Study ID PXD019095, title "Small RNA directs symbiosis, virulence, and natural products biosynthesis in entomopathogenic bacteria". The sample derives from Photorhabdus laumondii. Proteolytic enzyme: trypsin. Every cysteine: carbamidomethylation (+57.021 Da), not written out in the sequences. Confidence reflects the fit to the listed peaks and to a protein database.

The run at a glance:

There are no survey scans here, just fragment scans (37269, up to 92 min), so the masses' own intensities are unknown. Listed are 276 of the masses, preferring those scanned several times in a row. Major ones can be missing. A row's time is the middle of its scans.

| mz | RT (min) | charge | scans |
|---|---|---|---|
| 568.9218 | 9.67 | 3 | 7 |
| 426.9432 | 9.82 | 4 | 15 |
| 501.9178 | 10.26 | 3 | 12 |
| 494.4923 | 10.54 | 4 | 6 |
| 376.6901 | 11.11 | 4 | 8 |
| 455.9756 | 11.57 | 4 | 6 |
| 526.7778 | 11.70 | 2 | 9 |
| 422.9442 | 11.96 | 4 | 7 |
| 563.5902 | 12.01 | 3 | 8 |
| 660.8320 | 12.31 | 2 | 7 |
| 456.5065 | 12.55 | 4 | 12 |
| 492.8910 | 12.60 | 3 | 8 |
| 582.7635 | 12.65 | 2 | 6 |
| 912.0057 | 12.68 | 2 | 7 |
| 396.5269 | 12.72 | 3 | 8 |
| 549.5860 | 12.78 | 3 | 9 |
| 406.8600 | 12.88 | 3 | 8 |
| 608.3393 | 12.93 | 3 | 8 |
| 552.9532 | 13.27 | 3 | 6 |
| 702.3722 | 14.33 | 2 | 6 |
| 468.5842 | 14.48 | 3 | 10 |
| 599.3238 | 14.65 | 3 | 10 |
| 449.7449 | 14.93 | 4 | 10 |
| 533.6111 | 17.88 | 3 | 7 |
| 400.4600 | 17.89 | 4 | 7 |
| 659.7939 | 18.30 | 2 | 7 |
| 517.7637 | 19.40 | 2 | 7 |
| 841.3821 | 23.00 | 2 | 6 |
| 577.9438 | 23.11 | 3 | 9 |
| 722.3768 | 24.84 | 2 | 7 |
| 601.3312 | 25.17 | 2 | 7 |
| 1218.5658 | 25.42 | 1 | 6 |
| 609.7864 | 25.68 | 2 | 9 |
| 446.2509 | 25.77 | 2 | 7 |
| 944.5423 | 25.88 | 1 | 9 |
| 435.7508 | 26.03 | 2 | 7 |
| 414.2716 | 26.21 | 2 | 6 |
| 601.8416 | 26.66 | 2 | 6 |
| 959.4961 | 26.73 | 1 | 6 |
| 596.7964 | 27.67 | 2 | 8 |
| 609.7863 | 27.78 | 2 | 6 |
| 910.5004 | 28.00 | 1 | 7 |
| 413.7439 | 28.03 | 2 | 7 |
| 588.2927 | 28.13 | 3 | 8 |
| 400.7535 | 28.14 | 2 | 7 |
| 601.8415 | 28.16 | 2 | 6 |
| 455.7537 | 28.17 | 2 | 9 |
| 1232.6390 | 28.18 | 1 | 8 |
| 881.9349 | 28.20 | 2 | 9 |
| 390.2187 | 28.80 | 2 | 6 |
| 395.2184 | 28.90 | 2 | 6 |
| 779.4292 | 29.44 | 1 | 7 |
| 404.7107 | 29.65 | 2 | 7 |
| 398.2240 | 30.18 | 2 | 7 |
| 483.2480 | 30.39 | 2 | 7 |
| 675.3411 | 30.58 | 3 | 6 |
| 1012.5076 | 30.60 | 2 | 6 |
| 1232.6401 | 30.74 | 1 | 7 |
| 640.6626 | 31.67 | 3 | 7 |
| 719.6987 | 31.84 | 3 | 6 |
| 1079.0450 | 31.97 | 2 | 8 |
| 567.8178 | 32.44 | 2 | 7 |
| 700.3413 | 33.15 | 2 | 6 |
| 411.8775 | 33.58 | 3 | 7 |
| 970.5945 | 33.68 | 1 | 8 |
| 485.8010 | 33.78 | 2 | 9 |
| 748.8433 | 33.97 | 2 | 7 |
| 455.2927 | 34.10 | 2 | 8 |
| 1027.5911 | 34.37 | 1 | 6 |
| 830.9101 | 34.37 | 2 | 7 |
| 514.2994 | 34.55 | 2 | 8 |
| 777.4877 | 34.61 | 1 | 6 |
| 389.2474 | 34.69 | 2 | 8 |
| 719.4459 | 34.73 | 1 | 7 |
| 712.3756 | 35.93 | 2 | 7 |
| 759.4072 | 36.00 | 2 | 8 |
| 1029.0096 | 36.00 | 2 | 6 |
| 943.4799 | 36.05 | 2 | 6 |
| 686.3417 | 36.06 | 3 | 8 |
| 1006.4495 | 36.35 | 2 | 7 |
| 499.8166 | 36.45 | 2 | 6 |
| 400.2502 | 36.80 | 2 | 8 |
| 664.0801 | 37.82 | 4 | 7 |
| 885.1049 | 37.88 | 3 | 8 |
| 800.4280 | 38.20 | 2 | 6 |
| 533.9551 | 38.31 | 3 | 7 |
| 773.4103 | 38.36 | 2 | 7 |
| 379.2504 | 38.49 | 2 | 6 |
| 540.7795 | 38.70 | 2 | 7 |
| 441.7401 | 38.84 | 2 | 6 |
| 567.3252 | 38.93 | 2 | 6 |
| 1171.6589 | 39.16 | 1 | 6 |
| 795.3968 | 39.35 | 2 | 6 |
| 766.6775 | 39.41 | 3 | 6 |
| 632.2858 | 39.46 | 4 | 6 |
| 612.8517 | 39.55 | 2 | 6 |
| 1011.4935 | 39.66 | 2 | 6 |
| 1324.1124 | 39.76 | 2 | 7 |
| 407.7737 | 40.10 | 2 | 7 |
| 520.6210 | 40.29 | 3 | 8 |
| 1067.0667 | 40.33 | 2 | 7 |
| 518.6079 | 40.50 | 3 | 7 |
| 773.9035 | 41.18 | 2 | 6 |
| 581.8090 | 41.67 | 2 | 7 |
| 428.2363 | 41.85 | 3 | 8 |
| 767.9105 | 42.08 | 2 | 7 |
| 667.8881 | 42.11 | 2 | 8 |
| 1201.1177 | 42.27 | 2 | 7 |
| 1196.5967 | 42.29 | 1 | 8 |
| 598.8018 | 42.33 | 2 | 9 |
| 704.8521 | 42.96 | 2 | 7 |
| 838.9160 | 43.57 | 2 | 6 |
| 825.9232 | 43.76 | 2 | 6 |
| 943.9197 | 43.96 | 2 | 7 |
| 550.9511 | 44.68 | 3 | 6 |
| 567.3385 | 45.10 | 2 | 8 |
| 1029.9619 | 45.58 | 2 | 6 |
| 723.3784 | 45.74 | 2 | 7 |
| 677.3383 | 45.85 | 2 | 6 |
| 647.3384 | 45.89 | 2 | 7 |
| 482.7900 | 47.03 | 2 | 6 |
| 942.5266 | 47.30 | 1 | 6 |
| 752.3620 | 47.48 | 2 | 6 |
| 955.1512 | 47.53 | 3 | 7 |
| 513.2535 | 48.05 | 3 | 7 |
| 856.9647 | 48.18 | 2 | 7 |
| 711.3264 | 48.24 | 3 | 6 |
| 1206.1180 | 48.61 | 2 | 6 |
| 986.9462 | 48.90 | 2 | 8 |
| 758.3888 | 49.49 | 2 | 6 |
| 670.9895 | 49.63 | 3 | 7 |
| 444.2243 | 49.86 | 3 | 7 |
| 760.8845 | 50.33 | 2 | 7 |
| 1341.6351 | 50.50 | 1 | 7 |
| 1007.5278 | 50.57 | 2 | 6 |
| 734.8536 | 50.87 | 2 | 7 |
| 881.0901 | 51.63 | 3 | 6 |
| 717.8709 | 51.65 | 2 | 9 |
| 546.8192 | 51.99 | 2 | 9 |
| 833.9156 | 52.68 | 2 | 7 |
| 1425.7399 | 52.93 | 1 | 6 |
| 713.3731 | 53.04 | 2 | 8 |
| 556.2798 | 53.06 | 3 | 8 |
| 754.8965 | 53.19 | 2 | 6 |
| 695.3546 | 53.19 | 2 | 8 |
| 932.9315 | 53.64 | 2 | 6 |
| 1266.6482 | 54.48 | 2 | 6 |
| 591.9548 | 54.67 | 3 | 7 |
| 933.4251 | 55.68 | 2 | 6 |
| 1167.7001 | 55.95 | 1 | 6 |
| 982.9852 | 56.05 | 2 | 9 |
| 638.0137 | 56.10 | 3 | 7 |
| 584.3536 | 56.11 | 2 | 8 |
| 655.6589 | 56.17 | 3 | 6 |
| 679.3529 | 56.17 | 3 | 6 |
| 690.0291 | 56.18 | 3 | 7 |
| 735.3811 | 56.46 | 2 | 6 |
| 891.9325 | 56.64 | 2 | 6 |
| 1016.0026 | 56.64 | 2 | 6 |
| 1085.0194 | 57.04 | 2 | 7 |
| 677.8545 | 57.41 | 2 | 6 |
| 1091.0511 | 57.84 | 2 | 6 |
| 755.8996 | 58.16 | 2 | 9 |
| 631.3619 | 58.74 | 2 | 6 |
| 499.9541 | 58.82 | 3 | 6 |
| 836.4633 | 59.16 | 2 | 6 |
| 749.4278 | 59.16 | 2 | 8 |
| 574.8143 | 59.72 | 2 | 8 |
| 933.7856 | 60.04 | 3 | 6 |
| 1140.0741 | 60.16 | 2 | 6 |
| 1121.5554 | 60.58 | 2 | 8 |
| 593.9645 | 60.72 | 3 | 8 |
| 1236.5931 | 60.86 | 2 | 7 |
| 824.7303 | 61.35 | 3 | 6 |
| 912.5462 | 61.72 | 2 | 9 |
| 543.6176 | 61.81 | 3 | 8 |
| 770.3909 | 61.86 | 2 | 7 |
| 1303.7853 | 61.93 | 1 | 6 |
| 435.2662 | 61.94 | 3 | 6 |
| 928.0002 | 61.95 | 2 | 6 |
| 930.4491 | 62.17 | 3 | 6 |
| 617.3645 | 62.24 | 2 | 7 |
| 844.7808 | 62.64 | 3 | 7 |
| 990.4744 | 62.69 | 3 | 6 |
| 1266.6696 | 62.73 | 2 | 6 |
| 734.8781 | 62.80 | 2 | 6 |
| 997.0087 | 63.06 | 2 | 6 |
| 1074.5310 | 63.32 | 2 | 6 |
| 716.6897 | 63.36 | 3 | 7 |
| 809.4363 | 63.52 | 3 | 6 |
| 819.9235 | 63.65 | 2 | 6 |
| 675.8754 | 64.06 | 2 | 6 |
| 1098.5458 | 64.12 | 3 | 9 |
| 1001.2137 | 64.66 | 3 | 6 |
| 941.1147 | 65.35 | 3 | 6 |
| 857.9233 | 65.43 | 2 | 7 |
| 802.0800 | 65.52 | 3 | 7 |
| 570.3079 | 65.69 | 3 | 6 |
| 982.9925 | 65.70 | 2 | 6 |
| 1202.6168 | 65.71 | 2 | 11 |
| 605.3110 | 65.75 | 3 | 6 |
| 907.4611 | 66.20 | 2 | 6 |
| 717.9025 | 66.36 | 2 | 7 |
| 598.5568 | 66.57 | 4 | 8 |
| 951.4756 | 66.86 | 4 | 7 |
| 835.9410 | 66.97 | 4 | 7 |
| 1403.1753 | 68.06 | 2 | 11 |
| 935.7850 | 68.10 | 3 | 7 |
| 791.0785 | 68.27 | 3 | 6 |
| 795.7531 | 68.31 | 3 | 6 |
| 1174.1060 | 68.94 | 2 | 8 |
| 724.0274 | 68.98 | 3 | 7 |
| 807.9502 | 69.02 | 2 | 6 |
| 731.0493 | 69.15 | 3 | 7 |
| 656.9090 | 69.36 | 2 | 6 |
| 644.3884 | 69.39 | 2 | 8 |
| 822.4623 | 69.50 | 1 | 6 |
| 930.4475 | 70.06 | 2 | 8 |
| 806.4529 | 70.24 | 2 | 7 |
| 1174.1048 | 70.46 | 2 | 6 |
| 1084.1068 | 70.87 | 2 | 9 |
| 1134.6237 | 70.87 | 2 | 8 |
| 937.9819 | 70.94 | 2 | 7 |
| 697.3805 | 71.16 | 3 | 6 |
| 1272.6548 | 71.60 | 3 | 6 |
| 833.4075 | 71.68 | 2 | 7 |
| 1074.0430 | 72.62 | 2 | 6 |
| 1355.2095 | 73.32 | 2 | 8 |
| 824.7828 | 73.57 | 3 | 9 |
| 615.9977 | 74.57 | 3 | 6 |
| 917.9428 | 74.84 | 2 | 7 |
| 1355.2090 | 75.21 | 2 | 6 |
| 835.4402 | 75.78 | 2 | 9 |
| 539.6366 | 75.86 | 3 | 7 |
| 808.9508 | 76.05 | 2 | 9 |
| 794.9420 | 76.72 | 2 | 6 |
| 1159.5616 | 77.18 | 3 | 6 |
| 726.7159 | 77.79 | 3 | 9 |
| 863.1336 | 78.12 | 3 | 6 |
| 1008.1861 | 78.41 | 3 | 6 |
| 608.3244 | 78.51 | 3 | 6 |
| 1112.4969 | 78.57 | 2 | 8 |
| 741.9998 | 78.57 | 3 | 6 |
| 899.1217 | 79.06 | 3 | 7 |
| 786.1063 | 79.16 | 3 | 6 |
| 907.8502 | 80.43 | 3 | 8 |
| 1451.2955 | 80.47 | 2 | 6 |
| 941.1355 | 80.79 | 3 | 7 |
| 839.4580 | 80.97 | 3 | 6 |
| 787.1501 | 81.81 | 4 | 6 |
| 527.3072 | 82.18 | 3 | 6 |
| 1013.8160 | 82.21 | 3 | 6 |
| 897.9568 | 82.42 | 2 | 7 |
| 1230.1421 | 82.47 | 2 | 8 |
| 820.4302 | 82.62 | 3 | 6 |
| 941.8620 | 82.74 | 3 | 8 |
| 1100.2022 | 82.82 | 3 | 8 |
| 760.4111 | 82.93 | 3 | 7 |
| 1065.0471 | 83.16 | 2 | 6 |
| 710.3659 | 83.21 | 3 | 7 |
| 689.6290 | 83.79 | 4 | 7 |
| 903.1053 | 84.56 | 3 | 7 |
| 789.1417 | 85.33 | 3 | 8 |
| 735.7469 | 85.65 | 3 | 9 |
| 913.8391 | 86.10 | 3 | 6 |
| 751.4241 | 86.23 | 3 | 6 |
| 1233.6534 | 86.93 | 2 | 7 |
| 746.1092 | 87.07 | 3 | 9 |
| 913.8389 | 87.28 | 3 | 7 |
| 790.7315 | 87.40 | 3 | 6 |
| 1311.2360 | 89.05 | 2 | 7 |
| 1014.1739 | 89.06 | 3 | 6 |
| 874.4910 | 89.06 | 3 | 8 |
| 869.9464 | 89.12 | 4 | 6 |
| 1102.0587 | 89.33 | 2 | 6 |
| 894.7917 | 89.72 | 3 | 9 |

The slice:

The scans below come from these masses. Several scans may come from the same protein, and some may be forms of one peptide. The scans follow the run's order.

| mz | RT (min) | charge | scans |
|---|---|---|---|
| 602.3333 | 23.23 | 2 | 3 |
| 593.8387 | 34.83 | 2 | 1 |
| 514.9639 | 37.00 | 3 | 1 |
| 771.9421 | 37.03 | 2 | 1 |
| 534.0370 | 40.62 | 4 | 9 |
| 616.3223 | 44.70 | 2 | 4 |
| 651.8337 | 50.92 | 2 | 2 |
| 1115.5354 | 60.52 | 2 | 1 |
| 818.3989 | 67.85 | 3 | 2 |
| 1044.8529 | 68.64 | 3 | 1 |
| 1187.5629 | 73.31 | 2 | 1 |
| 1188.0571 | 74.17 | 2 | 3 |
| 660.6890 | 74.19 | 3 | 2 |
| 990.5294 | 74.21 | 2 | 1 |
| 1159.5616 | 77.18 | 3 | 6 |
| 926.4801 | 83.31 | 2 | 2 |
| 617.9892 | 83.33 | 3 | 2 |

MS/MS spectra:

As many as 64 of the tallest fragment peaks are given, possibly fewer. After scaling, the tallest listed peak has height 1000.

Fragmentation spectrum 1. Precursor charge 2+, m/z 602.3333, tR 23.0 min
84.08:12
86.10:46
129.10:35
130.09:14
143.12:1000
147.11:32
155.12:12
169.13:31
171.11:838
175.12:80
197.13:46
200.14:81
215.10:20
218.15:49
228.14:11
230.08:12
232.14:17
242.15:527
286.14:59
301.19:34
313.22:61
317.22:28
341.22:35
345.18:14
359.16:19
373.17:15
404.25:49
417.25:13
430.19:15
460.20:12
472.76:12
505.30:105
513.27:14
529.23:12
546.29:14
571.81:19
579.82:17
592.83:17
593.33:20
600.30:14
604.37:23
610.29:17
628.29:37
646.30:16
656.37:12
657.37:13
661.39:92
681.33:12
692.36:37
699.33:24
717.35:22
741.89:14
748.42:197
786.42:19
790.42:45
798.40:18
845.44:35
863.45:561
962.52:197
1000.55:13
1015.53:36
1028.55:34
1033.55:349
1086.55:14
Match: AVAVDSGVTSVAK
Match confidence: high
Could also be: n/a
Assigned peaks: {"Imm-K-NH3": 84.08, "y1-H2O": 129.10, "y1-NH3": 130.09, "a2": 143.12, "y1": 147.11, "b2": 171.11, "y2-H2O": 200.14, "internal VD": 215.10, "y2": 218.15, "b3": 242.15, "internal AVD": 286.14, "a4": 313.22, "y3": 317.22, "b4": 341.22, "internal SGVT": 345.18, "internal VDSG": 359.16, "internal AVDS": 373.17, "y4": 404.25, "y10-H2O(2+)": 472.76, "y5": 505.30, "parent-H2O(2+)": 593.33, "b7": 600.30, "y6": 604.37, "y7": 661.39, "y8": 748.42, "y9-H2O": 845.44, "y9": 863.45, "y10": 962.52, "y11": 1033.55}

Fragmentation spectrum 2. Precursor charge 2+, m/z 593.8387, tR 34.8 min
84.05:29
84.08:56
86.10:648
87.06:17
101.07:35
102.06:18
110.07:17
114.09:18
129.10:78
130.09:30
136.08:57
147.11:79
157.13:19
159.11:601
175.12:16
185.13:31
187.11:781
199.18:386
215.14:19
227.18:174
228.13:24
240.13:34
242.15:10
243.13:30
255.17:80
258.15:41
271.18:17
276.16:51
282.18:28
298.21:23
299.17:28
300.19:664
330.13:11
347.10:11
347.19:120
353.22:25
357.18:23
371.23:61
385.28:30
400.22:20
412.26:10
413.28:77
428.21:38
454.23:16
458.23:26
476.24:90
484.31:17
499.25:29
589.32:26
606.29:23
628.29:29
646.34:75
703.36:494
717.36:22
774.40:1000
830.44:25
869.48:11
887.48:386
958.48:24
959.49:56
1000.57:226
Match: SVLIAGGIEAEK
Match confidence: high
Could also be: n/a
Assigned peaks: {"Imm-E-H2O": 84.05, "Imm-K-NH3": 84.08, "Imm-L/I": 86.10, "Imm-E": 102.06, "y1-H2O": 129.10, "y1-NH3": 130.09, "y1": 147.11, "internal IA-CO": 157.13, "a2": 159.11, "internal IA": 185.13, "b2": 187.11, "internal LI-CO": 199.18, "internal IE-CO": 215.14, "internal LI": 227.18, "internal GGI": 228.13, "internal IAG": 242.15, "internal IE": 243.13, "y2-H2O": 258.15, "y2": 276.16, "b3-H2O": 282.18, "internal LIA": 298.21, "internal IAGG": 299.17, "b3": 300.19, "internal EAE": 330.13, "y3": 347.19, "internal GGIE": 357.18, "a4": 385.28, "b4": 413.28, "y4-H2O": 458.23, "y4": 476.24, "b5": 484.31, "y5": 589.32, "y6": 646.34, "y7": 703.36, "y8": 774.40, "y9-H2O": 869.48, "y9": 887.48, "y10": 1000.57}

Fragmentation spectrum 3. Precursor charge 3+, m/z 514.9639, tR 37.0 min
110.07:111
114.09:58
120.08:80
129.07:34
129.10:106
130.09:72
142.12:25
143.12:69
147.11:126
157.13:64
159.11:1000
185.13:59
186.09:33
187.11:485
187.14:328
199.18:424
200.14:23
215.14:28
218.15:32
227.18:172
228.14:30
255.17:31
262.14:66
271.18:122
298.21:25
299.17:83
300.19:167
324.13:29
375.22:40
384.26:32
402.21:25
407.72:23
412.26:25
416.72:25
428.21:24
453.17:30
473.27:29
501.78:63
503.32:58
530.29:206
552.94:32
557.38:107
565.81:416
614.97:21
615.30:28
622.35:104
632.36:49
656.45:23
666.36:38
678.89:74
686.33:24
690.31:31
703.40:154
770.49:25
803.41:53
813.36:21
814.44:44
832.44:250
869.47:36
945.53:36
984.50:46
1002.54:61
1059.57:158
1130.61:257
Against scan 2, the neutral mass is about 356.21 Da heavier. The peaks in common include that scan's b2, b3 and y1. Shifted by that mass: scan 2's y2 to 632.36 (y5 here), y3 to 703.40 (y6 here), y4 to 832.44 (y7 here), y5 to 945.53 (y8 here), y6 to 1002.54 (y9 here).
Match: SVLIAGGIEAEKLDK
Match confidence: high
Could also be: n/a
Assigned peaks: {"internal AG": 129.07, "y1-H2O": 129.10, "y1-NH3": 130.09, "y1": 147.11, "internal IA-CO": 157.13, "a2": 159.11, "internal IA": 185.13, "internal AGG": 186.09, "b2": 187.11, "internal LI-CO": 199.18, "internal LI": 227.18, "internal GGI": 228.14, "y2": 262.14, "internal LIA": 298.21, "internal IAGG": 299.17, "b3": 300.19, "y3": 375.22, "y7-H2O(2+)": 407.72, "y7(2+)": 416.72, "y8(2+)": 473.27, "y9(2+)": 501.78, "y4": 503.32, "y10(2+)": 530.29, "y11(2+)": 565.81, "y12(2+)": 622.35, "y5": 632.36, "y13(2+)": 678.89, "y6": 703.40, "y7-H2O": 814.44, "y7": 832.44, "y8": 945.53, "y9": 1002.54, "y10": 1059.57, "y11": 1130.61}

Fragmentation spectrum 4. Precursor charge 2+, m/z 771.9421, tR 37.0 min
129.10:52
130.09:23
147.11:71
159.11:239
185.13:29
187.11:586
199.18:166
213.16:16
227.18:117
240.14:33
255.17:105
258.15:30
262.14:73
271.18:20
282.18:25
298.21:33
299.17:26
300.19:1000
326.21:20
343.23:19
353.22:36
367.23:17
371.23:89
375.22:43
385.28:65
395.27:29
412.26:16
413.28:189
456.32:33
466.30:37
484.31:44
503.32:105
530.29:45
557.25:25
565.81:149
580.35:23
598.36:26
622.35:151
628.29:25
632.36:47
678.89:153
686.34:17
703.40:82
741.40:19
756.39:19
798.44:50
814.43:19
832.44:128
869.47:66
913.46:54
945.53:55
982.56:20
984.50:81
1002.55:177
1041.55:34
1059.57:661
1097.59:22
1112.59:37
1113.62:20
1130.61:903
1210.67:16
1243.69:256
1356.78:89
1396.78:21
Same neutral mass as scan 3, in a different charge state and at about the same time. The peaks in common include that scan's y8, y9, y10, y10(2+), y11, y11(2+), y12(2+) and y13(2+).
Match: SVLIAGGIEAEKLDK
Match confidence: high
Could also be: n/a
Assigned peaks: {"y1-H2O": 129.10, "y1-NH3": 130.09, "y1": 147.11, "a2": 159.11, "internal IA": 185.13, "b2": 187.11, "internal LI-CO": 199.18, "internal VL": 213.16, "internal LI": 227.18, "internal EK-H2O": 240.14, "internal EK": 258.15, "y2": 262.14, "b3-H2O": 282.18, "internal LIA": 298.21, "internal IAGG": 299.17, "b3": 300.19, "internal EKL-H2O": 353.22, "internal EKL": 371.23, "y3": 375.22, "a4": 385.28, "b4-H2O": 395.27, "b4": 413.28, "a5": 456.32, "b5-H2O": 466.30, "b5": 484.31, "y4": 503.32, "y10(2+)": 530.29, "y11(2+)": 565.81, "b7-H2O": 580.35, "b7": 598.36, "y12(2+)": 622.35, "y5": 632.36, "y13(2+)": 678.89, "y6": 703.40, "y7-H2O": 814.43, "y7": 832.44, "y8": 945.53, "y9": 1002.55, "y10-H2O": 1041.55, "y10": 1059.57, "y11-H2O": 1112.59, "y11": 1130.61, "y12": 1243.69, "y13": 1356.78, "b14": 1396.78}

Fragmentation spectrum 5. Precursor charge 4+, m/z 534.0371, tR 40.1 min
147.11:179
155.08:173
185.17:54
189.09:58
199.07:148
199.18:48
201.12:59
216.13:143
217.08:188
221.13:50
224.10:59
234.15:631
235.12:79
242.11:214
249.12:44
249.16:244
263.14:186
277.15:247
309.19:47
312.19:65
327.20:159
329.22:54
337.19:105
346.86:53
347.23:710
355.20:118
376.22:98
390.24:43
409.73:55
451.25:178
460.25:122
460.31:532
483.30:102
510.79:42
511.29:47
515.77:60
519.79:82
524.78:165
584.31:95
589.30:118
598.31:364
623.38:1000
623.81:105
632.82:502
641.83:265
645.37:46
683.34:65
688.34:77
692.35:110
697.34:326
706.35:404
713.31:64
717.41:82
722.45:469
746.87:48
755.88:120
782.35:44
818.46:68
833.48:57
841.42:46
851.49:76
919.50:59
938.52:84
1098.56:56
Match: unassigned

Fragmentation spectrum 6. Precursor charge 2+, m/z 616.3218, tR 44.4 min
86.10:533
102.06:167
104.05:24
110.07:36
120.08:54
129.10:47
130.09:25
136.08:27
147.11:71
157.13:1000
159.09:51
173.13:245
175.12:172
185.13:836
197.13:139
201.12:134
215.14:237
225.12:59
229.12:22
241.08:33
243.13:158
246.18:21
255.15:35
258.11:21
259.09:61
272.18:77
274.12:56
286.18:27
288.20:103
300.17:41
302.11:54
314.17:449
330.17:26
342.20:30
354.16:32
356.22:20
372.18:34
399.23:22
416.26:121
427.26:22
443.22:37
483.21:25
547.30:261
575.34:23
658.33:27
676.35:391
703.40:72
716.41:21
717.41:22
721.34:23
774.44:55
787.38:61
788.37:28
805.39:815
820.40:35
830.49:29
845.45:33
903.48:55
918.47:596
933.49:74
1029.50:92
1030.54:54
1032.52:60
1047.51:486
Match: ALEIEEMQLR
Match confidence: high
Could also be: n/a
Assigned peaks: {"Imm-L/I": 86.10, "Imm-E": 102.06, "Imm-M": 104.05, "a2": 157.13, "y1": 175.12, "b2": 185.13, "internal LE-CO": 215.14, "internal LE-H2O": 225.12, "internal EE-H2O": 241.08, "internal LE": 243.13, "internal EE": 259.09, "a3": 286.18, "y2": 288.20, "b3": 314.17, "y5-NH3(2+)": 330.17, "internal EIE-H2O": 354.16, "internal LEI": 356.22, "internal EIE": 372.18, "y3-NH3": 399.23, "y3": 416.26, "b4": 427.26, "y4": 547.30, "y5-H2O": 658.33, "y5": 676.35, "y6-H2O": 787.38, "y6-NH3": 788.37, "y6": 805.39, "y7": 918.47, "y8-H2O": 1029.50, "y8": 1047.51}

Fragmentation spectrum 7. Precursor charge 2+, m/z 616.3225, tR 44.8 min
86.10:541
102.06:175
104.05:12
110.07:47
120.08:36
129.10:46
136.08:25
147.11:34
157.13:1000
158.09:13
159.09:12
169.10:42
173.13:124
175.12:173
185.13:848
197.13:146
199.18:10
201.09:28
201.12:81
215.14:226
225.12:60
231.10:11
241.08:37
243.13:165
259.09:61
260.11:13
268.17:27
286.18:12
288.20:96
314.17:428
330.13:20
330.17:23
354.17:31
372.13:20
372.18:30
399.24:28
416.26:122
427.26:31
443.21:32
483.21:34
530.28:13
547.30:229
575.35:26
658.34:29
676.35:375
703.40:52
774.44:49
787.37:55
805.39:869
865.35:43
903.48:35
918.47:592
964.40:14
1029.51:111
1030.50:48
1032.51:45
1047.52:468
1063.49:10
The same precursor as scan 6 and at about the same time. Recurring here: that scan's y1, y2, y3, y4, y5, y6, y7 and y8.
Match: ALEIEEMQLR
Match confidence: high
Could also be: n/a
Assigned peaks: {"Imm-L/I": 86.10, "Imm-E": 102.06, "Imm-M": 104.05, "a2": 157.13, "y1-NH3": 158.09, "y1": 175.12, "b2": 185.13, "internal LE-CO": 215.14, "internal LE-H2O": 225.12, "internal EE-CO": 231.10, "internal EE-H2O": 241.08, "internal LE": 243.13, "internal EE": 259.09, "internal MQ": 260.11, "a3": 286.18, "y2": 288.20, "b3": 314.17, "internal EIE-H2O": 354.17, "internal EIE": 372.18, "y3-NH3": 399.24, "y3": 416.26, "b4": 427.26, "y4-NH3": 530.28, "y4": 547.30, "y5-H2O": 658.34, "y5": 676.35, "y6-H2O": 787.37, "y6": 805.39, "y7": 918.47, "y8-H2O": 1029.51, "y8-NH3": 1030.50, "y8": 1047.52}

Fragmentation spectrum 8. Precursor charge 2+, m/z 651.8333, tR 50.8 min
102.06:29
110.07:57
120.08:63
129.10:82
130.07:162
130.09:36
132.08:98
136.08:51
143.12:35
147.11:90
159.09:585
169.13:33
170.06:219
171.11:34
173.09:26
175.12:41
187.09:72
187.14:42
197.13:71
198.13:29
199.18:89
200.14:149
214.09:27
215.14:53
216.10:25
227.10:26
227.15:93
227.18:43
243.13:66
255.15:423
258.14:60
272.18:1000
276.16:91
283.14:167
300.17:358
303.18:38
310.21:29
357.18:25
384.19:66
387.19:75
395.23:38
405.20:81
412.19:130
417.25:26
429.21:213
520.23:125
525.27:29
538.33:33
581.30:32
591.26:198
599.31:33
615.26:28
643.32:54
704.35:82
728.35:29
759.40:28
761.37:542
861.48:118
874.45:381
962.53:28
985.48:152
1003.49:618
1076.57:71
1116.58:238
Match: WLELGLADEEK
Match confidence: high
Could also be: n/a
Assigned peaks: {"Imm-E": 102.06, "y1-H2O": 129.10, "y1-NH3": 130.09, "internal LG-CO": 143.12, "y1": 147.11, "Imm-W": 159.09, "internal LG": 171.11, "internal LE-CO": 215.14, "internal LE": 243.13, "y2-H2O": 258.14, "a2": 272.18, "y2": 276.16, "b2": 300.17, "internal GLAD": 357.18, "y3-H2O": 387.19, "y3": 405.20, "b3": 429.21, "y4": 520.23, "y5": 591.26, "parent-NH3(2+)": 643.32, "y6": 704.35, "y7": 761.37, "y8": 874.45, "y9-H2O": 985.48, "y9": 1003.49, "y10": 1116.58}

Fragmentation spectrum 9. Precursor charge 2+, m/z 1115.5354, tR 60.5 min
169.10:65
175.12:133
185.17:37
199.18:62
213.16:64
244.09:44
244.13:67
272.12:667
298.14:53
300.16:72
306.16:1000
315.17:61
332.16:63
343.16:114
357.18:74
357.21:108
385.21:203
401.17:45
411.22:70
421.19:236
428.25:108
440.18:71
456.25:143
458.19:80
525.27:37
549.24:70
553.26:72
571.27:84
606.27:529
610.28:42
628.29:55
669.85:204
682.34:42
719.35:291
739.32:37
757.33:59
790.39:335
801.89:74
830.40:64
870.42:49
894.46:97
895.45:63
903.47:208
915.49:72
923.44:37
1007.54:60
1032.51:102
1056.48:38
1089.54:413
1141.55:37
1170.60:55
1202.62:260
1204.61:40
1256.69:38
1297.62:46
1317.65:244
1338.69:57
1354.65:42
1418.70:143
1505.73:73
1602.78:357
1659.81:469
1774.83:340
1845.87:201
Match: GDVLADGPSTDLGELALGQN[Deamidated]MR
Match confidence: high
Could also be: n/a
Assigned peaks: {"y1": 175.12, "internal VL-CO": 185.17, "internal VL": 213.16, "internal QN[Deamidated]": 244.09, "a3": 244.13, "b3": 272.12, "internal LAD": 300.16, "y2": 306.16, "internal GPST": 343.16, "internal LADG": 357.18, "a4": 357.21, "b4": 385.21, "internal PSTD": 401.17, "y3": 421.19, "a5": 428.25, "b5": 456.25, "y4": 549.24, "b6-H2O": 553.26, "b6": 571.27, "y5": 606.27, "b7-H2O": 610.28, "b7": 628.29, "y6": 719.35, "y7": 790.39, "y15(2+)": 801.89, "y16(2+)": 830.40, "y8": 903.47, "y18(2+)": 923.44, "y9": 1032.51, "y10": 1089.54, "b12": 1141.55, "y11": 1202.62, "y12": 1317.65, "y13": 1418.70, "y14": 1505.73, "y15": 1602.78, "y16": 1659.81, "y17": 1774.83, "y18": 1845.87}

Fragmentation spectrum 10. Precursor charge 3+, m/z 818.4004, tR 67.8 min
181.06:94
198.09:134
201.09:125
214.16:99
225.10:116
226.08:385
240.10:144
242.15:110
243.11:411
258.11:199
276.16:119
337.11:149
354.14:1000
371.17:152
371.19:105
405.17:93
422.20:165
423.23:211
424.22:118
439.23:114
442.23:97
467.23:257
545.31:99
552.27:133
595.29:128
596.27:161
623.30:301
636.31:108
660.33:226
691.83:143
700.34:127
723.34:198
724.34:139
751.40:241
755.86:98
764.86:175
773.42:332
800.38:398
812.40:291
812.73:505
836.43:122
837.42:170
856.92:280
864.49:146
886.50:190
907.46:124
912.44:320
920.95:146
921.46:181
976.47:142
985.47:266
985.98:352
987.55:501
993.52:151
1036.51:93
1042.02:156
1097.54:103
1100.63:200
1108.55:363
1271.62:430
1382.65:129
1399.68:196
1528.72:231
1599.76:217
Match: QNQLEQLAEQYDELKAEFEK
Match confidence: high
Could also be: n/a
Assigned peaks: {"internal AE": 201.09, "internal QL-CO": 214.16, "b2-H2O": 225.10, "b2-NH3": 226.08, "internal EQ-H2O": 240.10, "internal QL": 242.15, "b2": 243.11, "internal EQ": 258.11, "y2": 276.16, "b3-NH3": 354.14, "b3": 371.17, "internal QLE": 371.19, "y3": 423.23, "y3 M+1": 424.22, "internal EQLA": 442.23, "b4-NH3": 467.23, "y4": 552.27, "b5-H2O": 595.29, "b5-NH3": 596.27, "y5": 623.30, "y10(2+)": 636.31, "y11-NH3(2+)": 691.83, "y11(2+)": 700.34, "b6-H2O": 723.34, "b6-H2O M+1": 724.34, "y6": 751.40, "y12-H2O(2+)": 755.86, "y12(2+)": 764.86, "y13(2+)": 800.38, "parent-H2O(3+)": 812.40, "parent-NH3(3+)": 812.73, "b7-H2O": 836.43, "b7-NH3": 837.42, "y14(2+)": 856.92, "y7": 864.49, "b8-H2O": 907.46, "y15-NH3(2+)": 912.44, "y15(2+)": 920.95, "y15(2+) M+1": 921.46, "y16(2+)": 985.47, "y16(2+) M+1": 985.98, "y8": 993.52, "b9-H2O": 1036.51, "y17(2+)": 1042.02, "y18-NH3(2+)": 1097.54, "y9": 1108.55, "y10": 1271.62, "y11-NH3": 1382.65, "y11": 1399.68, "y12": 1528.72, "y13": 1599.76}

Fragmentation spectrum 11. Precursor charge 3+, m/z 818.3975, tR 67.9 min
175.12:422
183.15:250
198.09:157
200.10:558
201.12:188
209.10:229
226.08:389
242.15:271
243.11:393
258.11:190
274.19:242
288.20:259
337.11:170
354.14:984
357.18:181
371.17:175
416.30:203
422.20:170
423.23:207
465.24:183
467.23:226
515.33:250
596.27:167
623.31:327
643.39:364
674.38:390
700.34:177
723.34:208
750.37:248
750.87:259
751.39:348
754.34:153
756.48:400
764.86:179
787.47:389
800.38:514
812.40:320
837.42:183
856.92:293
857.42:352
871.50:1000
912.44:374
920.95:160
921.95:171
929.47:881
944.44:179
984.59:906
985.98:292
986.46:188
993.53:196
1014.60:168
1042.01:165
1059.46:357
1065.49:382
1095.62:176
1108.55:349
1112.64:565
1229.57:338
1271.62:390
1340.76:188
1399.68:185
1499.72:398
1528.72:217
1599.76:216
Same precursor as scan 10 and at about the same time. Recurring here: that scan's y11(2+), y12, y12(2+), y13, y13(2+), y14(2+), y15(2+) and y17(2+).
Match: QNQLEQLAEQYDELKAEFEK
Match confidence: high
Could also be: n/a
Assigned peaks: {"b2-NH3": 226.08, "b2": 243.11, "b3-NH3": 354.14, "b3": 371.17, "y3": 423.23, "b4-NH3": 467.23, "b5-NH3": 596.27, "y5": 623.31, "y11(2+)": 700.34, "b6-H2O": 723.34, "y6": 751.39, "y12(2+)": 764.86, "y13(2+)": 800.38, "parent-H2O(3+)": 812.40, "b7-NH3": 837.42, "y14(2+)": 856.92, "y14(2+) M+1": 857.42, "y15-NH3(2+)": 912.44, "y15(2+)": 920.95, "y8": 993.53, "y17(2+)": 1042.01, "y9": 1108.55, "y10": 1271.62, "y11": 1399.68, "y12": 1528.72, "y13": 1599.76}

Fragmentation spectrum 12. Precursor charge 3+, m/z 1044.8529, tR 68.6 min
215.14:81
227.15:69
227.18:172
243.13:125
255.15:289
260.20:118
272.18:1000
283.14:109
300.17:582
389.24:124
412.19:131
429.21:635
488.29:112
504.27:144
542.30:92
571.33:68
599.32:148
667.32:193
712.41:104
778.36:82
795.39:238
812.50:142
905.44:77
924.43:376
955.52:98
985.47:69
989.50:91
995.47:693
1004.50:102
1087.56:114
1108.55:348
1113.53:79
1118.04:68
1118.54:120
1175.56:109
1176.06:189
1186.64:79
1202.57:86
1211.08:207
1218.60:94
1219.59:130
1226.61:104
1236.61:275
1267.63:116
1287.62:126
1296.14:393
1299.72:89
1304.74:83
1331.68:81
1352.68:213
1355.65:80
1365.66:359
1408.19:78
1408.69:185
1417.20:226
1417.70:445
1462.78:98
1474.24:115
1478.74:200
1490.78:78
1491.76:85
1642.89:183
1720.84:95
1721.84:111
Match: WLELGLADEEKQNQLEQLAEQYDELK
Match confidence: high
Could also be: n/a
Assigned peaks: {"internal LE-CO": 215.14, "internal LE": 243.13, "y2": 260.20, "a2": 272.18, "b2": 300.17, "y3": 389.24, "b3": 429.21, "y4": 504.27, "b4": 542.30, "a5": 571.33, "b5": 599.32, "y5": 667.32, "b6": 712.41, "y6-NH3": 778.36, "y6": 795.39, "y7": 924.43, "y8": 995.47, "y9": 1108.55, "y18(2+)": 1118.04, "y18(2+) M+1": 1118.54, "y19(2+)": 1175.56, "y19(2+) M+1": 1176.06, "y20-NH3(2+)": 1202.57, "y20(2+)": 1211.08, "y10-H2O": 1218.60, "y10-NH3": 1219.59, "y10": 1236.61, "y21(2+)": 1267.63, "y22-NH3(2+)": 1287.62, "y22(2+)": 1296.14, "y23(2+)": 1352.68, "y11": 1365.66, "y24-H2O(2+)": 1408.19, "y24-NH3(2+)": 1408.69, "y24(2+)": 1417.20, "y24(2+) M+1": 1417.70, "y12": 1478.74, "y14": 1720.84, "y14 M+1": 1721.84}

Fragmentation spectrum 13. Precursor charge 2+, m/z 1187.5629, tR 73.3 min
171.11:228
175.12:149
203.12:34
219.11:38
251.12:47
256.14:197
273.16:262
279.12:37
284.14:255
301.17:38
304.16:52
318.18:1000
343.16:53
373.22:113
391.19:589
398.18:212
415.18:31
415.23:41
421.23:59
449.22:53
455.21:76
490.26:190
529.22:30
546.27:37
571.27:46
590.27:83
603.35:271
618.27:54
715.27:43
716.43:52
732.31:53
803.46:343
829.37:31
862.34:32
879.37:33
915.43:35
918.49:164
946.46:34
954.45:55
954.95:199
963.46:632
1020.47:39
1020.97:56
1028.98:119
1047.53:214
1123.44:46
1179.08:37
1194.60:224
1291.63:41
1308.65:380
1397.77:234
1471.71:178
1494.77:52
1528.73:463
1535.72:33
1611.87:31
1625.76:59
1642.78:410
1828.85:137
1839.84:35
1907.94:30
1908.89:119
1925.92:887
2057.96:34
Match: VAFMPWNGYNFEDSILVSER
Match confidence: high
Could also be: n/a
Assigned peaks: {"b2": 171.11, "y1": 175.12, "internal AF": 219.11, "internal FM-CO": 251.12, "internal PW-CO": 256.14, "internal FM": 279.12, "internal PW": 284.14, "y2": 304.16, "b3": 318.18, "y3": 391.19, "internal PWN": 398.18, "internal MPW": 415.18, "a4": 421.23, "b4": 449.22, "internal PWNG": 455.21, "y4": 490.26, "internal MPWN": 529.22, "b5": 546.27, "y5": 603.35, "internal PWNGY": 618.27, "y6": 716.43, "internal PWNGYN": 732.31, "y7": 803.46, "b7-NH3": 829.37, "y8": 918.49, "y16-H2O(2+)": 954.45, "y16-NH3(2+)": 954.95, "y16(2+)": 963.46, "y17-NH3(2+)": 1020.47, "y17-NH3(2+) M+1": 1020.97, "y17(2+)": 1028.98, "y9": 1047.53, "y10": 1194.60, "y11-NH3": 1291.63, "y11": 1308.65, "y12": 1471.71, "y13": 1528.73, "y14-NH3": 1625.76, "y14": 1642.78, "y15": 1828.85, "y16-NH3": 1908.89, "y16": 1925.92}

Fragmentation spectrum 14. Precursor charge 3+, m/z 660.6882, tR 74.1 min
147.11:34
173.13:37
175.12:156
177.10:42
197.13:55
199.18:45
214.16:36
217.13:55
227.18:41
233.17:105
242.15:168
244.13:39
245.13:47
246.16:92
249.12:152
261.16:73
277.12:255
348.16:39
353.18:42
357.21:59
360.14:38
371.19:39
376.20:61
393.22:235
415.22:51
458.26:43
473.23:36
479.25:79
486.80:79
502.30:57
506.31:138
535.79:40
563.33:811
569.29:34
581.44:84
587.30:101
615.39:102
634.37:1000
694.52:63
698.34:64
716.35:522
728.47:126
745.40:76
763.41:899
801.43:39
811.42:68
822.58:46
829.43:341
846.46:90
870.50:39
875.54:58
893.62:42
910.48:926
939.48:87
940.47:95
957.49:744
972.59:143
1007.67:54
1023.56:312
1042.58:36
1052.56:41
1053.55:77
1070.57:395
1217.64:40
Match: KDLTEELQIFEAGLFAR
Match confidence: high
Could also be: n/a
Assigned peaks: {"y1": 175.12, "internal LQ-CO": 214.16, "internal IF-CO": 233.17, "internal LQ": 242.15, "b2": 244.13, "y2": 246.16, "internal FE-CO": 249.12, "internal IF": 261.16, "internal FE": 277.12, "internal FEA": 348.16, "internal ELQ-H2O": 353.18, "b3": 357.21, "internal TEE": 360.14, "internal ELQ": 371.19, "y3-NH3": 376.20, "y3": 393.22, "b7(2+)": 415.22, "b4": 458.26, "internal LTEE": 473.23, "b8(2+)": 479.25, "internal LQIF": 502.30, "y4": 506.31, "b9(2+)": 535.79, "y5": 563.33, "b5-H2O": 569.29, "b5": 587.30, "y6": 634.37, "b6-H2O": 698.34, "b6": 716.35, "y7-H2O": 745.40, "y7": 763.41, "a7": 801.43, "b7-H2O": 811.42, "b7": 829.43, "y8": 910.48, "b8-H2O": 939.48, "b8-NH3": 940.47, "b8": 957.49, "y9": 1023.56, "a9": 1042.58, "b9-H2O": 1052.56, "b9-NH3": 1053.55, "b9": 1070.57, "b10": 1217.64}

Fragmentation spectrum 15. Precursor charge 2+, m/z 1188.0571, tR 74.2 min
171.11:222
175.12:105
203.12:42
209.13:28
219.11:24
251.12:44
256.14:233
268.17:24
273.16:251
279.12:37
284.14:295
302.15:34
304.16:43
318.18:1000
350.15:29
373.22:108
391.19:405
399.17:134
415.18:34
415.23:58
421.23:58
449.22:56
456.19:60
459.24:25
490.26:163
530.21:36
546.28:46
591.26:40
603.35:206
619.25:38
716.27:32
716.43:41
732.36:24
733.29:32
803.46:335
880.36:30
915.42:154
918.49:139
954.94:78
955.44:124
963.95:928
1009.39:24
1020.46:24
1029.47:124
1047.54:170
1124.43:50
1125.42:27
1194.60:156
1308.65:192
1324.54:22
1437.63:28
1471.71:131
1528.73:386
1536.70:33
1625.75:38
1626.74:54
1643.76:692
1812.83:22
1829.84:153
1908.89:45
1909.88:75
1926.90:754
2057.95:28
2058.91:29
Relative to scan 13, this peptide measures about 0.99 Da heavier. Shared peaks include that scan's y6, y7, y8, y9, y10, y11, y12 and y13. Shifted by that mass, divided by the ion's charge: scan 13's y14 to 1643.76, y15 to 1829.84, y16 to 1926.90, y16(2+) to 963.95, y17(2+) to 1029.47.
Match: VAFMPWN[Deamidated]GYNFEDSILVSER
Match confidence: high
Could also be: n/a
Assigned peaks: {"b2": 171.11, "y1": 175.12, "internal AF": 219.11, "internal FM-CO": 251.12, "internal PW-CO": 256.14, "internal FM": 279.12, "internal PW": 284.14, "y2": 304.16, "b3": 318.18, "internal AFM": 350.15, "y3": 391.19, "internal PWN[Deamidated]": 399.17, "internal MPW": 415.18, "a4": 421.23, "b4": 449.22, "internal PWN[Deamidated]G": 456.19, "y4": 490.26, "internal MPWN[Deamidated]": 530.21, "b5": 546.28, "y5": 603.35, "internal PWN[Deamidated]GY": 619.25, "y6": 716.43, "b6": 732.36, "internal PWN[Deamidated]GYN": 733.29, "y7": 803.46, "y15(2+)": 915.42, "y8": 918.49, "y16-H2O(2+)": 954.94, "y16-NH3(2+)": 955.44, "y16(2+)": 963.95, "y17-H2O(2+)": 1020.46, "y17(2+)": 1029.47, "y9": 1047.54, "y10": 1194.60, "y11": 1308.65, "y12": 1471.71, "y13": 1528.73, "y14-H2O": 1625.75, "y14-NH3": 1626.74, "y14": 1643.76, "y15": 1829.84, "y16-H2O": 1908.89, "y16-NH3": 1909.88, "y16": 1926.90, "y17": 2057.95}

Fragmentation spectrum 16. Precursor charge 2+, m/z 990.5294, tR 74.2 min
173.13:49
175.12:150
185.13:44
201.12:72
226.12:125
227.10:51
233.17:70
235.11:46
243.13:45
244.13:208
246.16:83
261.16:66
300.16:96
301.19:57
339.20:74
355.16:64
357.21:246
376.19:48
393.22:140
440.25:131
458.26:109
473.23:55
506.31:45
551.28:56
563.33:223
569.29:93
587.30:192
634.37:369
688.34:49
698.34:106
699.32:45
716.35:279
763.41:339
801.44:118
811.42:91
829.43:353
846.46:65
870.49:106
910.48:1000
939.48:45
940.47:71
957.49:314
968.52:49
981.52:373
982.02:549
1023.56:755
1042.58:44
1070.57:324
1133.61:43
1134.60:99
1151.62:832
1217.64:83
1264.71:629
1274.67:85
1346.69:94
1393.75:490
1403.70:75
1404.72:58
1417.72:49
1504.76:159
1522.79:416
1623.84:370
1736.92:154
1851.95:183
Same neutral mass as scan 14, in a different charge state and at about the same time. Recurring here: that scan's y2, y3, y4, y5, y6, y7, y8 and y9.
Match: KDLTEELQIFEAGLFAR
Match confidence: high
Could also be: n/a
Assigned peaks: {"y1": 175.12, "b2-H2O": 226.12, "b2-NH3": 227.10, "internal IF-CO": 233.17, "internal EL": 243.13, "b2": 244.13, "y2": 246.16, "internal IF": 261.16, "b3-H2O": 339.20, "b3": 357.21, "y3-NH3": 376.19, "y3": 393.22, "b4-H2O": 440.25, "b4": 458.26, "internal LTEE": 473.23, "y4": 506.31, "y5": 563.33, "b5-H2O": 569.29, "b5": 587.30, "y6": 634.37, "a6": 688.34, "b6-H2O": 698.34, "b6-NH3": 699.32, "b6": 716.35, "y7": 763.41, "a7": 801.44, "b7-H2O": 811.42, "b7": 829.43, "y8": 910.48, "b8-H2O": 939.48, "b8-NH3": 940.47, "b8": 957.49, "parent-H2O(2+)": 981.52, "parent-NH3(2+)": 982.02, "y9": 1023.56, "a9": 1042.58, "b9": 1070.57, "y10-H2O": 1133.61, "y10-NH3": 1134.60, "y10": 1151.62, "b10": 1217.64, "y11": 1264.71, "b11": 1346.69, "y12": 1393.75, "b12": 1417.72, "y13": 1522.79, "y14": 1623.84, "y15": 1736.92, "y16": 1851.95}

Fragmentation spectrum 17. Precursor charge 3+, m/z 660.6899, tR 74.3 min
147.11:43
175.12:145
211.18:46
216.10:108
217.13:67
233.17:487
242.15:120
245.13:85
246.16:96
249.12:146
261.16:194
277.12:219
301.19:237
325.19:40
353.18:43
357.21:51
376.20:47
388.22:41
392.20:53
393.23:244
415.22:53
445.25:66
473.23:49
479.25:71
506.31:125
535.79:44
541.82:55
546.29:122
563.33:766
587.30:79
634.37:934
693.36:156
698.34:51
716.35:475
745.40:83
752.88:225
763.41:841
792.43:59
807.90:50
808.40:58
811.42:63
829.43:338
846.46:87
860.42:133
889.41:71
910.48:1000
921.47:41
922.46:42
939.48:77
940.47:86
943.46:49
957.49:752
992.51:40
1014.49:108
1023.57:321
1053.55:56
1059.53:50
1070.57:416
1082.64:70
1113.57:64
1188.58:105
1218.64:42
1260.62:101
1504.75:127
The same neutral mass as scan 16, in a different charge state and at about the same time. Recurring here: that scan's y2, y3, y4, y5, y6, y7, y8 and y9.
Match: KDLTEELQIFEAGLFAR
Match confidence: high
Could also be: n/a
Assigned peaks: {"y1": 175.12, "internal IF-CO": 233.17, "internal LQ": 242.15, "y2": 246.16, "internal FE-CO": 249.12, "internal IF": 261.16, "internal FE": 277.12, "b3": 357.21, "y3-NH3": 376.20, "y3": 393.23, "b7(2+)": 415.22, "internal LTEE": 473.23, "b8(2+)": 479.25, "y4": 506.31, "b9(2+)": 535.79, "y5": 563.33, "b5": 587.30, "y6": 634.37, "b6-H2O": 698.34, "b6": 716.35, "y7-H2O": 745.40, "y7": 763.41, "b7-H2O": 811.42, "b7": 829.43, "y8": 910.48, "b8-H2O": 939.48, "b8-NH3": 940.47, "b8": 957.49, "y9": 1023.57, "b9-NH3": 1053.55, "b9": 1070.57}

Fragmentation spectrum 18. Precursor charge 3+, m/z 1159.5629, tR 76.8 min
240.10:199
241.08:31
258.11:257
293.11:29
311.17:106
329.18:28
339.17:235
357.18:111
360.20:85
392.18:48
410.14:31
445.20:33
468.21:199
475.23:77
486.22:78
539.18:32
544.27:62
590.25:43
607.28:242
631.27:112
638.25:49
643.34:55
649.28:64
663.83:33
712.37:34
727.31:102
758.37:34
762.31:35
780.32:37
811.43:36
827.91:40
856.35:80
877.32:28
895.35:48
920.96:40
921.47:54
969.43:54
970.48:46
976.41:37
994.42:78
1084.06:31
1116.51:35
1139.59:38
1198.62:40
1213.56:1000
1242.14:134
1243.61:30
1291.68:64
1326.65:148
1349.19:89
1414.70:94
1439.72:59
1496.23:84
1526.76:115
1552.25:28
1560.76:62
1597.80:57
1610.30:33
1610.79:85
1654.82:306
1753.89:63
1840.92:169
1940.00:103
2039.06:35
Match: EQVEYMDVSTQQVVSVGASLIPFLEHDDANR
Match confidence: high
Could also be: n/a
Assigned peaks: {"b2-H2O": 240.10, "b2-NH3": 241.08, "b2": 258.11, "internal EY": 293.11, "a3": 329.18, "b3-H2O": 339.17, "b3": 357.18, "y3": 360.20, "internal VEY": 392.18, "internal YMD": 410.14, "internal STQQ": 445.20, "b4-H2O": 468.21, "y4": 475.23, "b4": 486.22, "internal EYMD": 539.18, "y5": 590.25, "y10(2+)": 607.28, "b5-H2O": 631.27, "b5": 649.28, "y11(2+)": 663.83, "y6": 727.31, "b6-H2O": 762.31, "b6": 780.32, "y15(2+)": 827.91, "y7": 856.35, "b7": 895.35, "y17(2+)": 920.96, "y17(2+) M+1": 921.47, "y8": 969.43, "b8-H2O": 976.41, "b8": 994.42, "y20(2+)": 1084.06, "y9": 1116.51, "y22(2+)": 1198.62, "y10": 1213.56, "y23(2+)": 1242.14, "y24(2+)": 1291.68, "y11": 1326.65, "y25(2+)": 1349.19, "y26(2+)": 1414.70, "y12": 1439.72, "y27(2+)": 1496.23, "y13": 1526.76, "y28-NH3(2+)": 1552.25, "y28(2+)": 1560.76, "y14": 1597.80, "y29(2+)": 1610.30, "y29(2+) M+1": 1610.79, "y15": 1654.82, "y16": 1753.89, "y17": 1840.92, "y18": 1940.00, "y19": 2039.06}

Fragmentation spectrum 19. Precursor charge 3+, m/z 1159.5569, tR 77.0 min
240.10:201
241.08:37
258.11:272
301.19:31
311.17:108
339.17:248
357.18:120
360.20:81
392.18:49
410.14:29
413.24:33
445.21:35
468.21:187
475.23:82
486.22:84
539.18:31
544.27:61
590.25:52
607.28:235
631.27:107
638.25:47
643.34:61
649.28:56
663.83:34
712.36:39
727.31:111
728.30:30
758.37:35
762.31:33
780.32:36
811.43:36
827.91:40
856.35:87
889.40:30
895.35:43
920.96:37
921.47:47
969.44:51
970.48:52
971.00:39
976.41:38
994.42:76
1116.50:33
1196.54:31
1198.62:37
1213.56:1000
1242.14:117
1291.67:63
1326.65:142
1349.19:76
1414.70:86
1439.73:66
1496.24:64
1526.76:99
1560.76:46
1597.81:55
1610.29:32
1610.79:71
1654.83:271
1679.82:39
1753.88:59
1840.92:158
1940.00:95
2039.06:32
The same precursor as scan 18 and at about the same time. The peaks in common include that scan's y22(2+), y23(2+), y24(2+), y25(2+), y26(2+), y27(2+), y28(2+) and y29(2+).
Match: EQVEYMDVSTQQVVSVGASLIPFLEHDDANR
Match confidence: high
Could also be: n/a
Assigned peaks: {"b2-H2O": 240.10, "b2-NH3": 241.08, "b2": 258.11, "b3-H2O": 339.17, "b3": 357.18, "y3": 360.20, "internal VEY": 392.18, "internal YMD": 410.14, "internal STQQ": 445.21, "b4-H2O": 468.21, "y4": 475.23, "b4": 486.22, "internal EYMD": 539.18, "y5": 590.25, "y10(2+)": 607.28, "b5-H2O": 631.27, "b5": 649.28, "y11(2+)": 663.83, "y6": 727.31, "b6-H2O": 762.31, "b6": 780.32, "y15(2+)": 827.91, "y7": 856.35, "b7": 895.35, "y17(2+)": 920.96, "y17(2+) M+1": 921.47, "y8": 969.44, "b8-H2O": 976.41, "b8": 994.42, "y9": 1116.50, "y10-NH3": 1196.54, "y22(2+)": 1198.62, "y10": 1213.56, "y23(2+)": 1242.14, "y24(2+)": 1291.67, "y11": 1326.65, "y25(2+)": 1349.19, "y26(2+)": 1414.70, "y12": 1439.73, "y27(2+)": 1496.24, "y13": 1526.76, "y28(2+)": 1560.76, "y14": 1597.81, "y29(2+)": 1610.29, "y29(2+) M+1": 1610.79, "y15": 1654.83, "y16": 1753.88, "y17": 1840.92, "y18": 1940.00, "y19": 2039.06}

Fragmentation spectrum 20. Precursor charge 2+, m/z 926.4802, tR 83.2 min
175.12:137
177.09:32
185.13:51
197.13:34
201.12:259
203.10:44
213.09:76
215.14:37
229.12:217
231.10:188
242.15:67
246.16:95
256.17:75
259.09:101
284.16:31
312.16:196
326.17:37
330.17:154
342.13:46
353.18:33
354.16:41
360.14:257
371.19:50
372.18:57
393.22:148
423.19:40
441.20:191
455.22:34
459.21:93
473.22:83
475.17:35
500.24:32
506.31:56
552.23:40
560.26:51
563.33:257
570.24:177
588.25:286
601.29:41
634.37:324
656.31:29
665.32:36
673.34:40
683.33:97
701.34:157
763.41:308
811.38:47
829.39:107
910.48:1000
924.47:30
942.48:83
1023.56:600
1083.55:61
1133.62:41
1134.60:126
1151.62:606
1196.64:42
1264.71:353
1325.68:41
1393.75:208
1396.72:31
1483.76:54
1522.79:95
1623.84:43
Against scan 14, this peptide measures about 128.10 Da lighter. Recurring here: scan 14's y2, y3, y4, y5, y6, y7, y8 and y9. Moved by the same mass: scan 14's b3 to 229.12 (b2 here), b4 to 330.17 (b3 here), b5 to 459.21 (b4 here), b6 to 588.25 (b5 here), b7 to 701.34 (b6 here).
Match: DLTEELQIFEAGLFAR
Match confidence: high
Could also be: n/a
Assigned peaks: {"y1": 175.12, "internal LT-H2O": 197.13, "a2": 201.12, "internal TE-CO": 203.10, "internal TE-H2O": 213.09, "internal LT": 215.14, "b2": 229.12, "internal TE": 231.10, "internal LQ": 242.15, "y2": 246.16, "internal EE": 259.09, "b3-H2O": 312.16, "b3": 330.17, "internal TEE-H2O": 342.13, "internal ELQ-H2O": 353.18, "internal EEL-H2O": 354.16, "internal TEE": 360.14, "internal ELQ": 371.19, "internal EEL": 372.18, "y3": 393.22, "b4-H2O": 441.20, "b4": 459.21, "internal LTEE": 473.22, "internal EELQ": 500.24, "y4": 506.31, "a5": 560.26, "y5": 563.33, "b5-H2O": 570.24, "b5": 588.25, "y6": 634.37, "a6": 673.34, "b6-H2O": 683.33, "b6": 701.34, "y7": 763.41, "b7-H2O": 811.38, "b7": 829.39, "y8": 910.48, "b8-H2O": 924.47, "b8": 942.48, "y9": 1023.56, "y10-H2O": 1133.62, "y10-NH3": 1134.60, "y10": 1151.62, "y11": 1264.71, "y12": 1393.75, "y13": 1522.79, "y14": 1623.84}

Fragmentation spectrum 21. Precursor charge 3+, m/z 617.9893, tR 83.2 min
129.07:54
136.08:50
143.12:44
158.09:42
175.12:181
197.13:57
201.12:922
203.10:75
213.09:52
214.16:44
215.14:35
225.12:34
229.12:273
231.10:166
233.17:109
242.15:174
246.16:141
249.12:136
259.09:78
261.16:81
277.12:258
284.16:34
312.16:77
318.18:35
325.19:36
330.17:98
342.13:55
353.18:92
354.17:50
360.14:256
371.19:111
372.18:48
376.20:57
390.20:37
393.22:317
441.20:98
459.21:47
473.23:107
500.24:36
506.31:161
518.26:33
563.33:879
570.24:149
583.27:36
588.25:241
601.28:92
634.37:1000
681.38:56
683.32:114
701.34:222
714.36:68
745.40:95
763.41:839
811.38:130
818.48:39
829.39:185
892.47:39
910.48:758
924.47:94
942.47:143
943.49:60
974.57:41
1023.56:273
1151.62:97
Same neutral mass as scan 20, at another charge and at about the same time. Recurring here: scan 20's y3, y4, y5, y6, y7, y8, y9 and y10.
Match: DLTEELQIFEAGLFAR
Match confidence: high
Could also be: n/a
Assigned peaks: {"internal AG": 129.07, "y1-NH3": 158.09, "y1": 175.12, "internal LT-H2O": 197.13, "a2": 201.12, "internal TE-CO": 203.10, "internal TE-H2O": 213.09, "internal LQ-CO": 214.16, "internal LT": 215.14, "b2": 229.12, "internal TE": 231.10, "internal IF-CO": 233.17, "internal LQ": 242.15, "y2": 246.16, "internal FE-CO": 249.12, "internal EE": 259.09, "internal IF": 261.16, "internal FE": 277.12, "b3-H2O": 312.16, "internal GLF": 318.18, "b3": 330.17, "internal TEE-H2O": 342.13, "internal ELQ-H2O": 353.18, "internal EEL-H2O": 354.17, "internal TEE": 360.14, "internal ELQ": 371.19, "internal EEL": 372.18, "y3-NH3": 376.20, "internal IFE": 390.20, "y3": 393.22, "b4-H2O": 441.20, "b4": 459.21, "internal LTEE": 473.23, "internal EELQ": 500.24, "y4": 506.31, "internal QIFE": 518.26, "y5": 563.33, "b5-H2O": 570.24, "b5": 588.25, "y6": 634.37, "b6-H2O": 683.32, "b6": 701.34, "y7-H2O": 745.40, "y7": 763.41, "b7-H2O": 811.38, "b7": 829.39, "y8-H2O": 892.47, "y8": 910.48, "b8-H2O": 924.47, "b8": 942.47, "b8 M+1": 943.49, "y9": 1023.56, "y10": 1151.62}

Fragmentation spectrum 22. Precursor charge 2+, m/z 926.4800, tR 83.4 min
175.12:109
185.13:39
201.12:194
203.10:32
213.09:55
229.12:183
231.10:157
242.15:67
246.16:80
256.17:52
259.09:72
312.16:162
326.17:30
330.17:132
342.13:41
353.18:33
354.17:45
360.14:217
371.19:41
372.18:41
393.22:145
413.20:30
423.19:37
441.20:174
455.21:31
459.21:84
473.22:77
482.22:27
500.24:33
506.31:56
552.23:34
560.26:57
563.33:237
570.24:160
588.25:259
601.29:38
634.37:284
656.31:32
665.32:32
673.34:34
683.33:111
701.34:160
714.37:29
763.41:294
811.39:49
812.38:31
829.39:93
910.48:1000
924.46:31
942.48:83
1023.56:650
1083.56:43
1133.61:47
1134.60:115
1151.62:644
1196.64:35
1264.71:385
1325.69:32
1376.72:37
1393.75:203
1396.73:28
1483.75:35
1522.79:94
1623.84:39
The same precursor as scan 20 and at about the same time. The peaks in common include that scan's y7, y8, y9, y10, y11, y12, y13 and y14.
Match: DLTEELQIFEAGLFAR
Match confidence: high
Could also be: n/a
Assigned peaks: {"y1": 175.12, "a2": 201.12, "internal TE-CO": 203.10, "internal TE-H2O": 213.09, "b2": 229.12, "internal TE": 231.10, "internal LQ": 242.15, "y2": 246.16, "internal EE": 259.09, "b3-H2O": 312.16, "b3": 330.17, "internal TEE-H2O": 342.13, "internal ELQ-H2O": 353.18, "internal EEL-H2O": 354.17, "internal TEE": 360.14, "internal ELQ": 371.19, "internal EEL": 372.18, "y3": 393.22, "b4-H2O": 441.20, "b4": 459.21, "internal LTEE": 473.22, "internal EELQ": 500.24, "y4": 506.31, "a5": 560.26, "y5": 563.33, "b5-H2O": 570.24, "b5": 588.25, "y6": 634.37, "a6": 673.34, "b6-H2O": 683.33, "b6": 701.34, "y7": 763.41, "b7-H2O": 811.39, "b7-H2O M+1": 812.38, "b7": 829.39, "y8": 910.48, "b8-H2O": 924.46, "b8": 942.48, "y9": 1023.56, "y10-H2O": 1133.61, "y10-NH3": 1134.60, "y10": 1151.62, "y11": 1264.71, "y12-NH3": 1376.72, "y12": 1393.75, "y13": 1522.79, "y14": 1623.84}

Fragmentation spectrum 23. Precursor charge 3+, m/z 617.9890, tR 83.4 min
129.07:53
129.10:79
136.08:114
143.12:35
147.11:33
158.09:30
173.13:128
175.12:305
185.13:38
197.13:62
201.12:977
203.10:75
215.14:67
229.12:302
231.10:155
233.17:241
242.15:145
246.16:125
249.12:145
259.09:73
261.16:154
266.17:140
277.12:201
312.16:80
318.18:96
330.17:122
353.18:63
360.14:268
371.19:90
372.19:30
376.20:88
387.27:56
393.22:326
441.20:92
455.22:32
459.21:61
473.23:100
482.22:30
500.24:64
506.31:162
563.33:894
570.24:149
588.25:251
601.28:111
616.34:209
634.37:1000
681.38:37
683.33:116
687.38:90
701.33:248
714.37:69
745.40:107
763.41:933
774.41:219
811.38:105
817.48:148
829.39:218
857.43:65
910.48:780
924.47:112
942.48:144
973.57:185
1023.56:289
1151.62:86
The same neutral mass as scan 22, at another charge and at about the same time. The peaks in common include that scan's y3, y4, y5, y6, y7, y8, y9 and y10.
Match: DLTEELQIFEAGLFAR
Match confidence: high
Could also be: n/a
Assigned peaks: {"internal AG": 129.07, "y1-NH3": 158.09, "y1": 175.12, "internal LT-H2O": 197.13, "a2": 201.12, "internal TE-CO": 203.10, "internal LT": 215.14, "b2": 229.12, "internal TE": 231.10, "internal IF-CO": 233.17, "internal LQ": 242.15, "y2": 246.16, "internal FE-CO": 249.12, "internal EE": 259.09, "internal IF": 261.16, "internal FE": 277.12, "b3-H2O": 312.16, "internal GLF": 318.18, "b3": 330.17, "internal ELQ-H2O": 353.18, "internal TEE": 360.14, "internal ELQ": 371.19, "y3-NH3": 376.20, "y3": 393.22, "b4-H2O": 441.20, "b4": 459.21, "internal LTEE": 473.23, "internal EELQ": 500.24, "y4": 506.31, "y5": 563.33, "b5-H2O": 570.24, "b5": 588.25, "y6": 634.37, "b6-H2O": 683.33, "b6": 701.33, "y7-H2O": 745.40, "y7": 763.41, "b7-H2O": 811.38, "b7": 829.39, "y8": 910.48, "b8-H2O": 924.47, "b8": 942.48, "y9": 1023.56, "y10": 1151.62}

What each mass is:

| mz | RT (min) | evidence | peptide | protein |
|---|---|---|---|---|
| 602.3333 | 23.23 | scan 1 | AVAVDSGVTSVAK | rpoB |
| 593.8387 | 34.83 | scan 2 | SVLIAGGIEAEK | rpoB |
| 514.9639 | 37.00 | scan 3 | SVLIAGGIEAEKLDK | rpoB |
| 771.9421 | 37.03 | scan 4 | SVLIAGGIEAEKLDK | rpoB |
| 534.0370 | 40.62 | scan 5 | unassigned | - |
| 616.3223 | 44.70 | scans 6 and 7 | ALEIEEMQLR | rpoB |
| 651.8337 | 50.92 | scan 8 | WLELGLADEEK | rpoB |
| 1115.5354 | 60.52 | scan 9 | GDVLADGPSTDLGELALGQN[Deamidated]MR | rpoB |
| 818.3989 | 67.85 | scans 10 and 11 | QNQLEQLAEQYDELKAEFEK | rpoB |
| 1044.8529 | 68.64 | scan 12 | WLELGLADEEKQNQLEQLAEQYDELK | rpoB |
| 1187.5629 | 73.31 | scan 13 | VAFMPWNGYNFEDSILVSER | rpoB |
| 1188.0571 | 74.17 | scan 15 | VAFMPWN[Deamidated]GYNFEDSILVSER | rpoB |
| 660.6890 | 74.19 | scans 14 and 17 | KDLTEELQIFEAGLFAR | rpoB |
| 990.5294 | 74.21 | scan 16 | KDLTEELQIFEAGLFAR | rpoB |
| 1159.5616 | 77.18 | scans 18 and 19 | EQVEYMDVSTQQVVSVGASLIPFLEHDDANR | rpoB |
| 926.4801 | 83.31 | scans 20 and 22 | DLTEELQIFEAGLFAR | rpoB |
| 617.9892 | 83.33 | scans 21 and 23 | DLTEELQIFEAGLFAR | rpoB |

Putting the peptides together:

- Scans 1, 2, 3, 4, 6, 7, 8, 9, 10, 11, 12, 13, 14, 15, 16, 17, 18, 19, 20, 21, 22 and 23: 12 peptides of DNA-directed RNA polymerase subunit beta (rpoB, Q7N9A4). These scans cover residues 648-678, 707-719, 780-821, 945-954, 958-974, 977-991 and 997-1027 of its 1342 residues.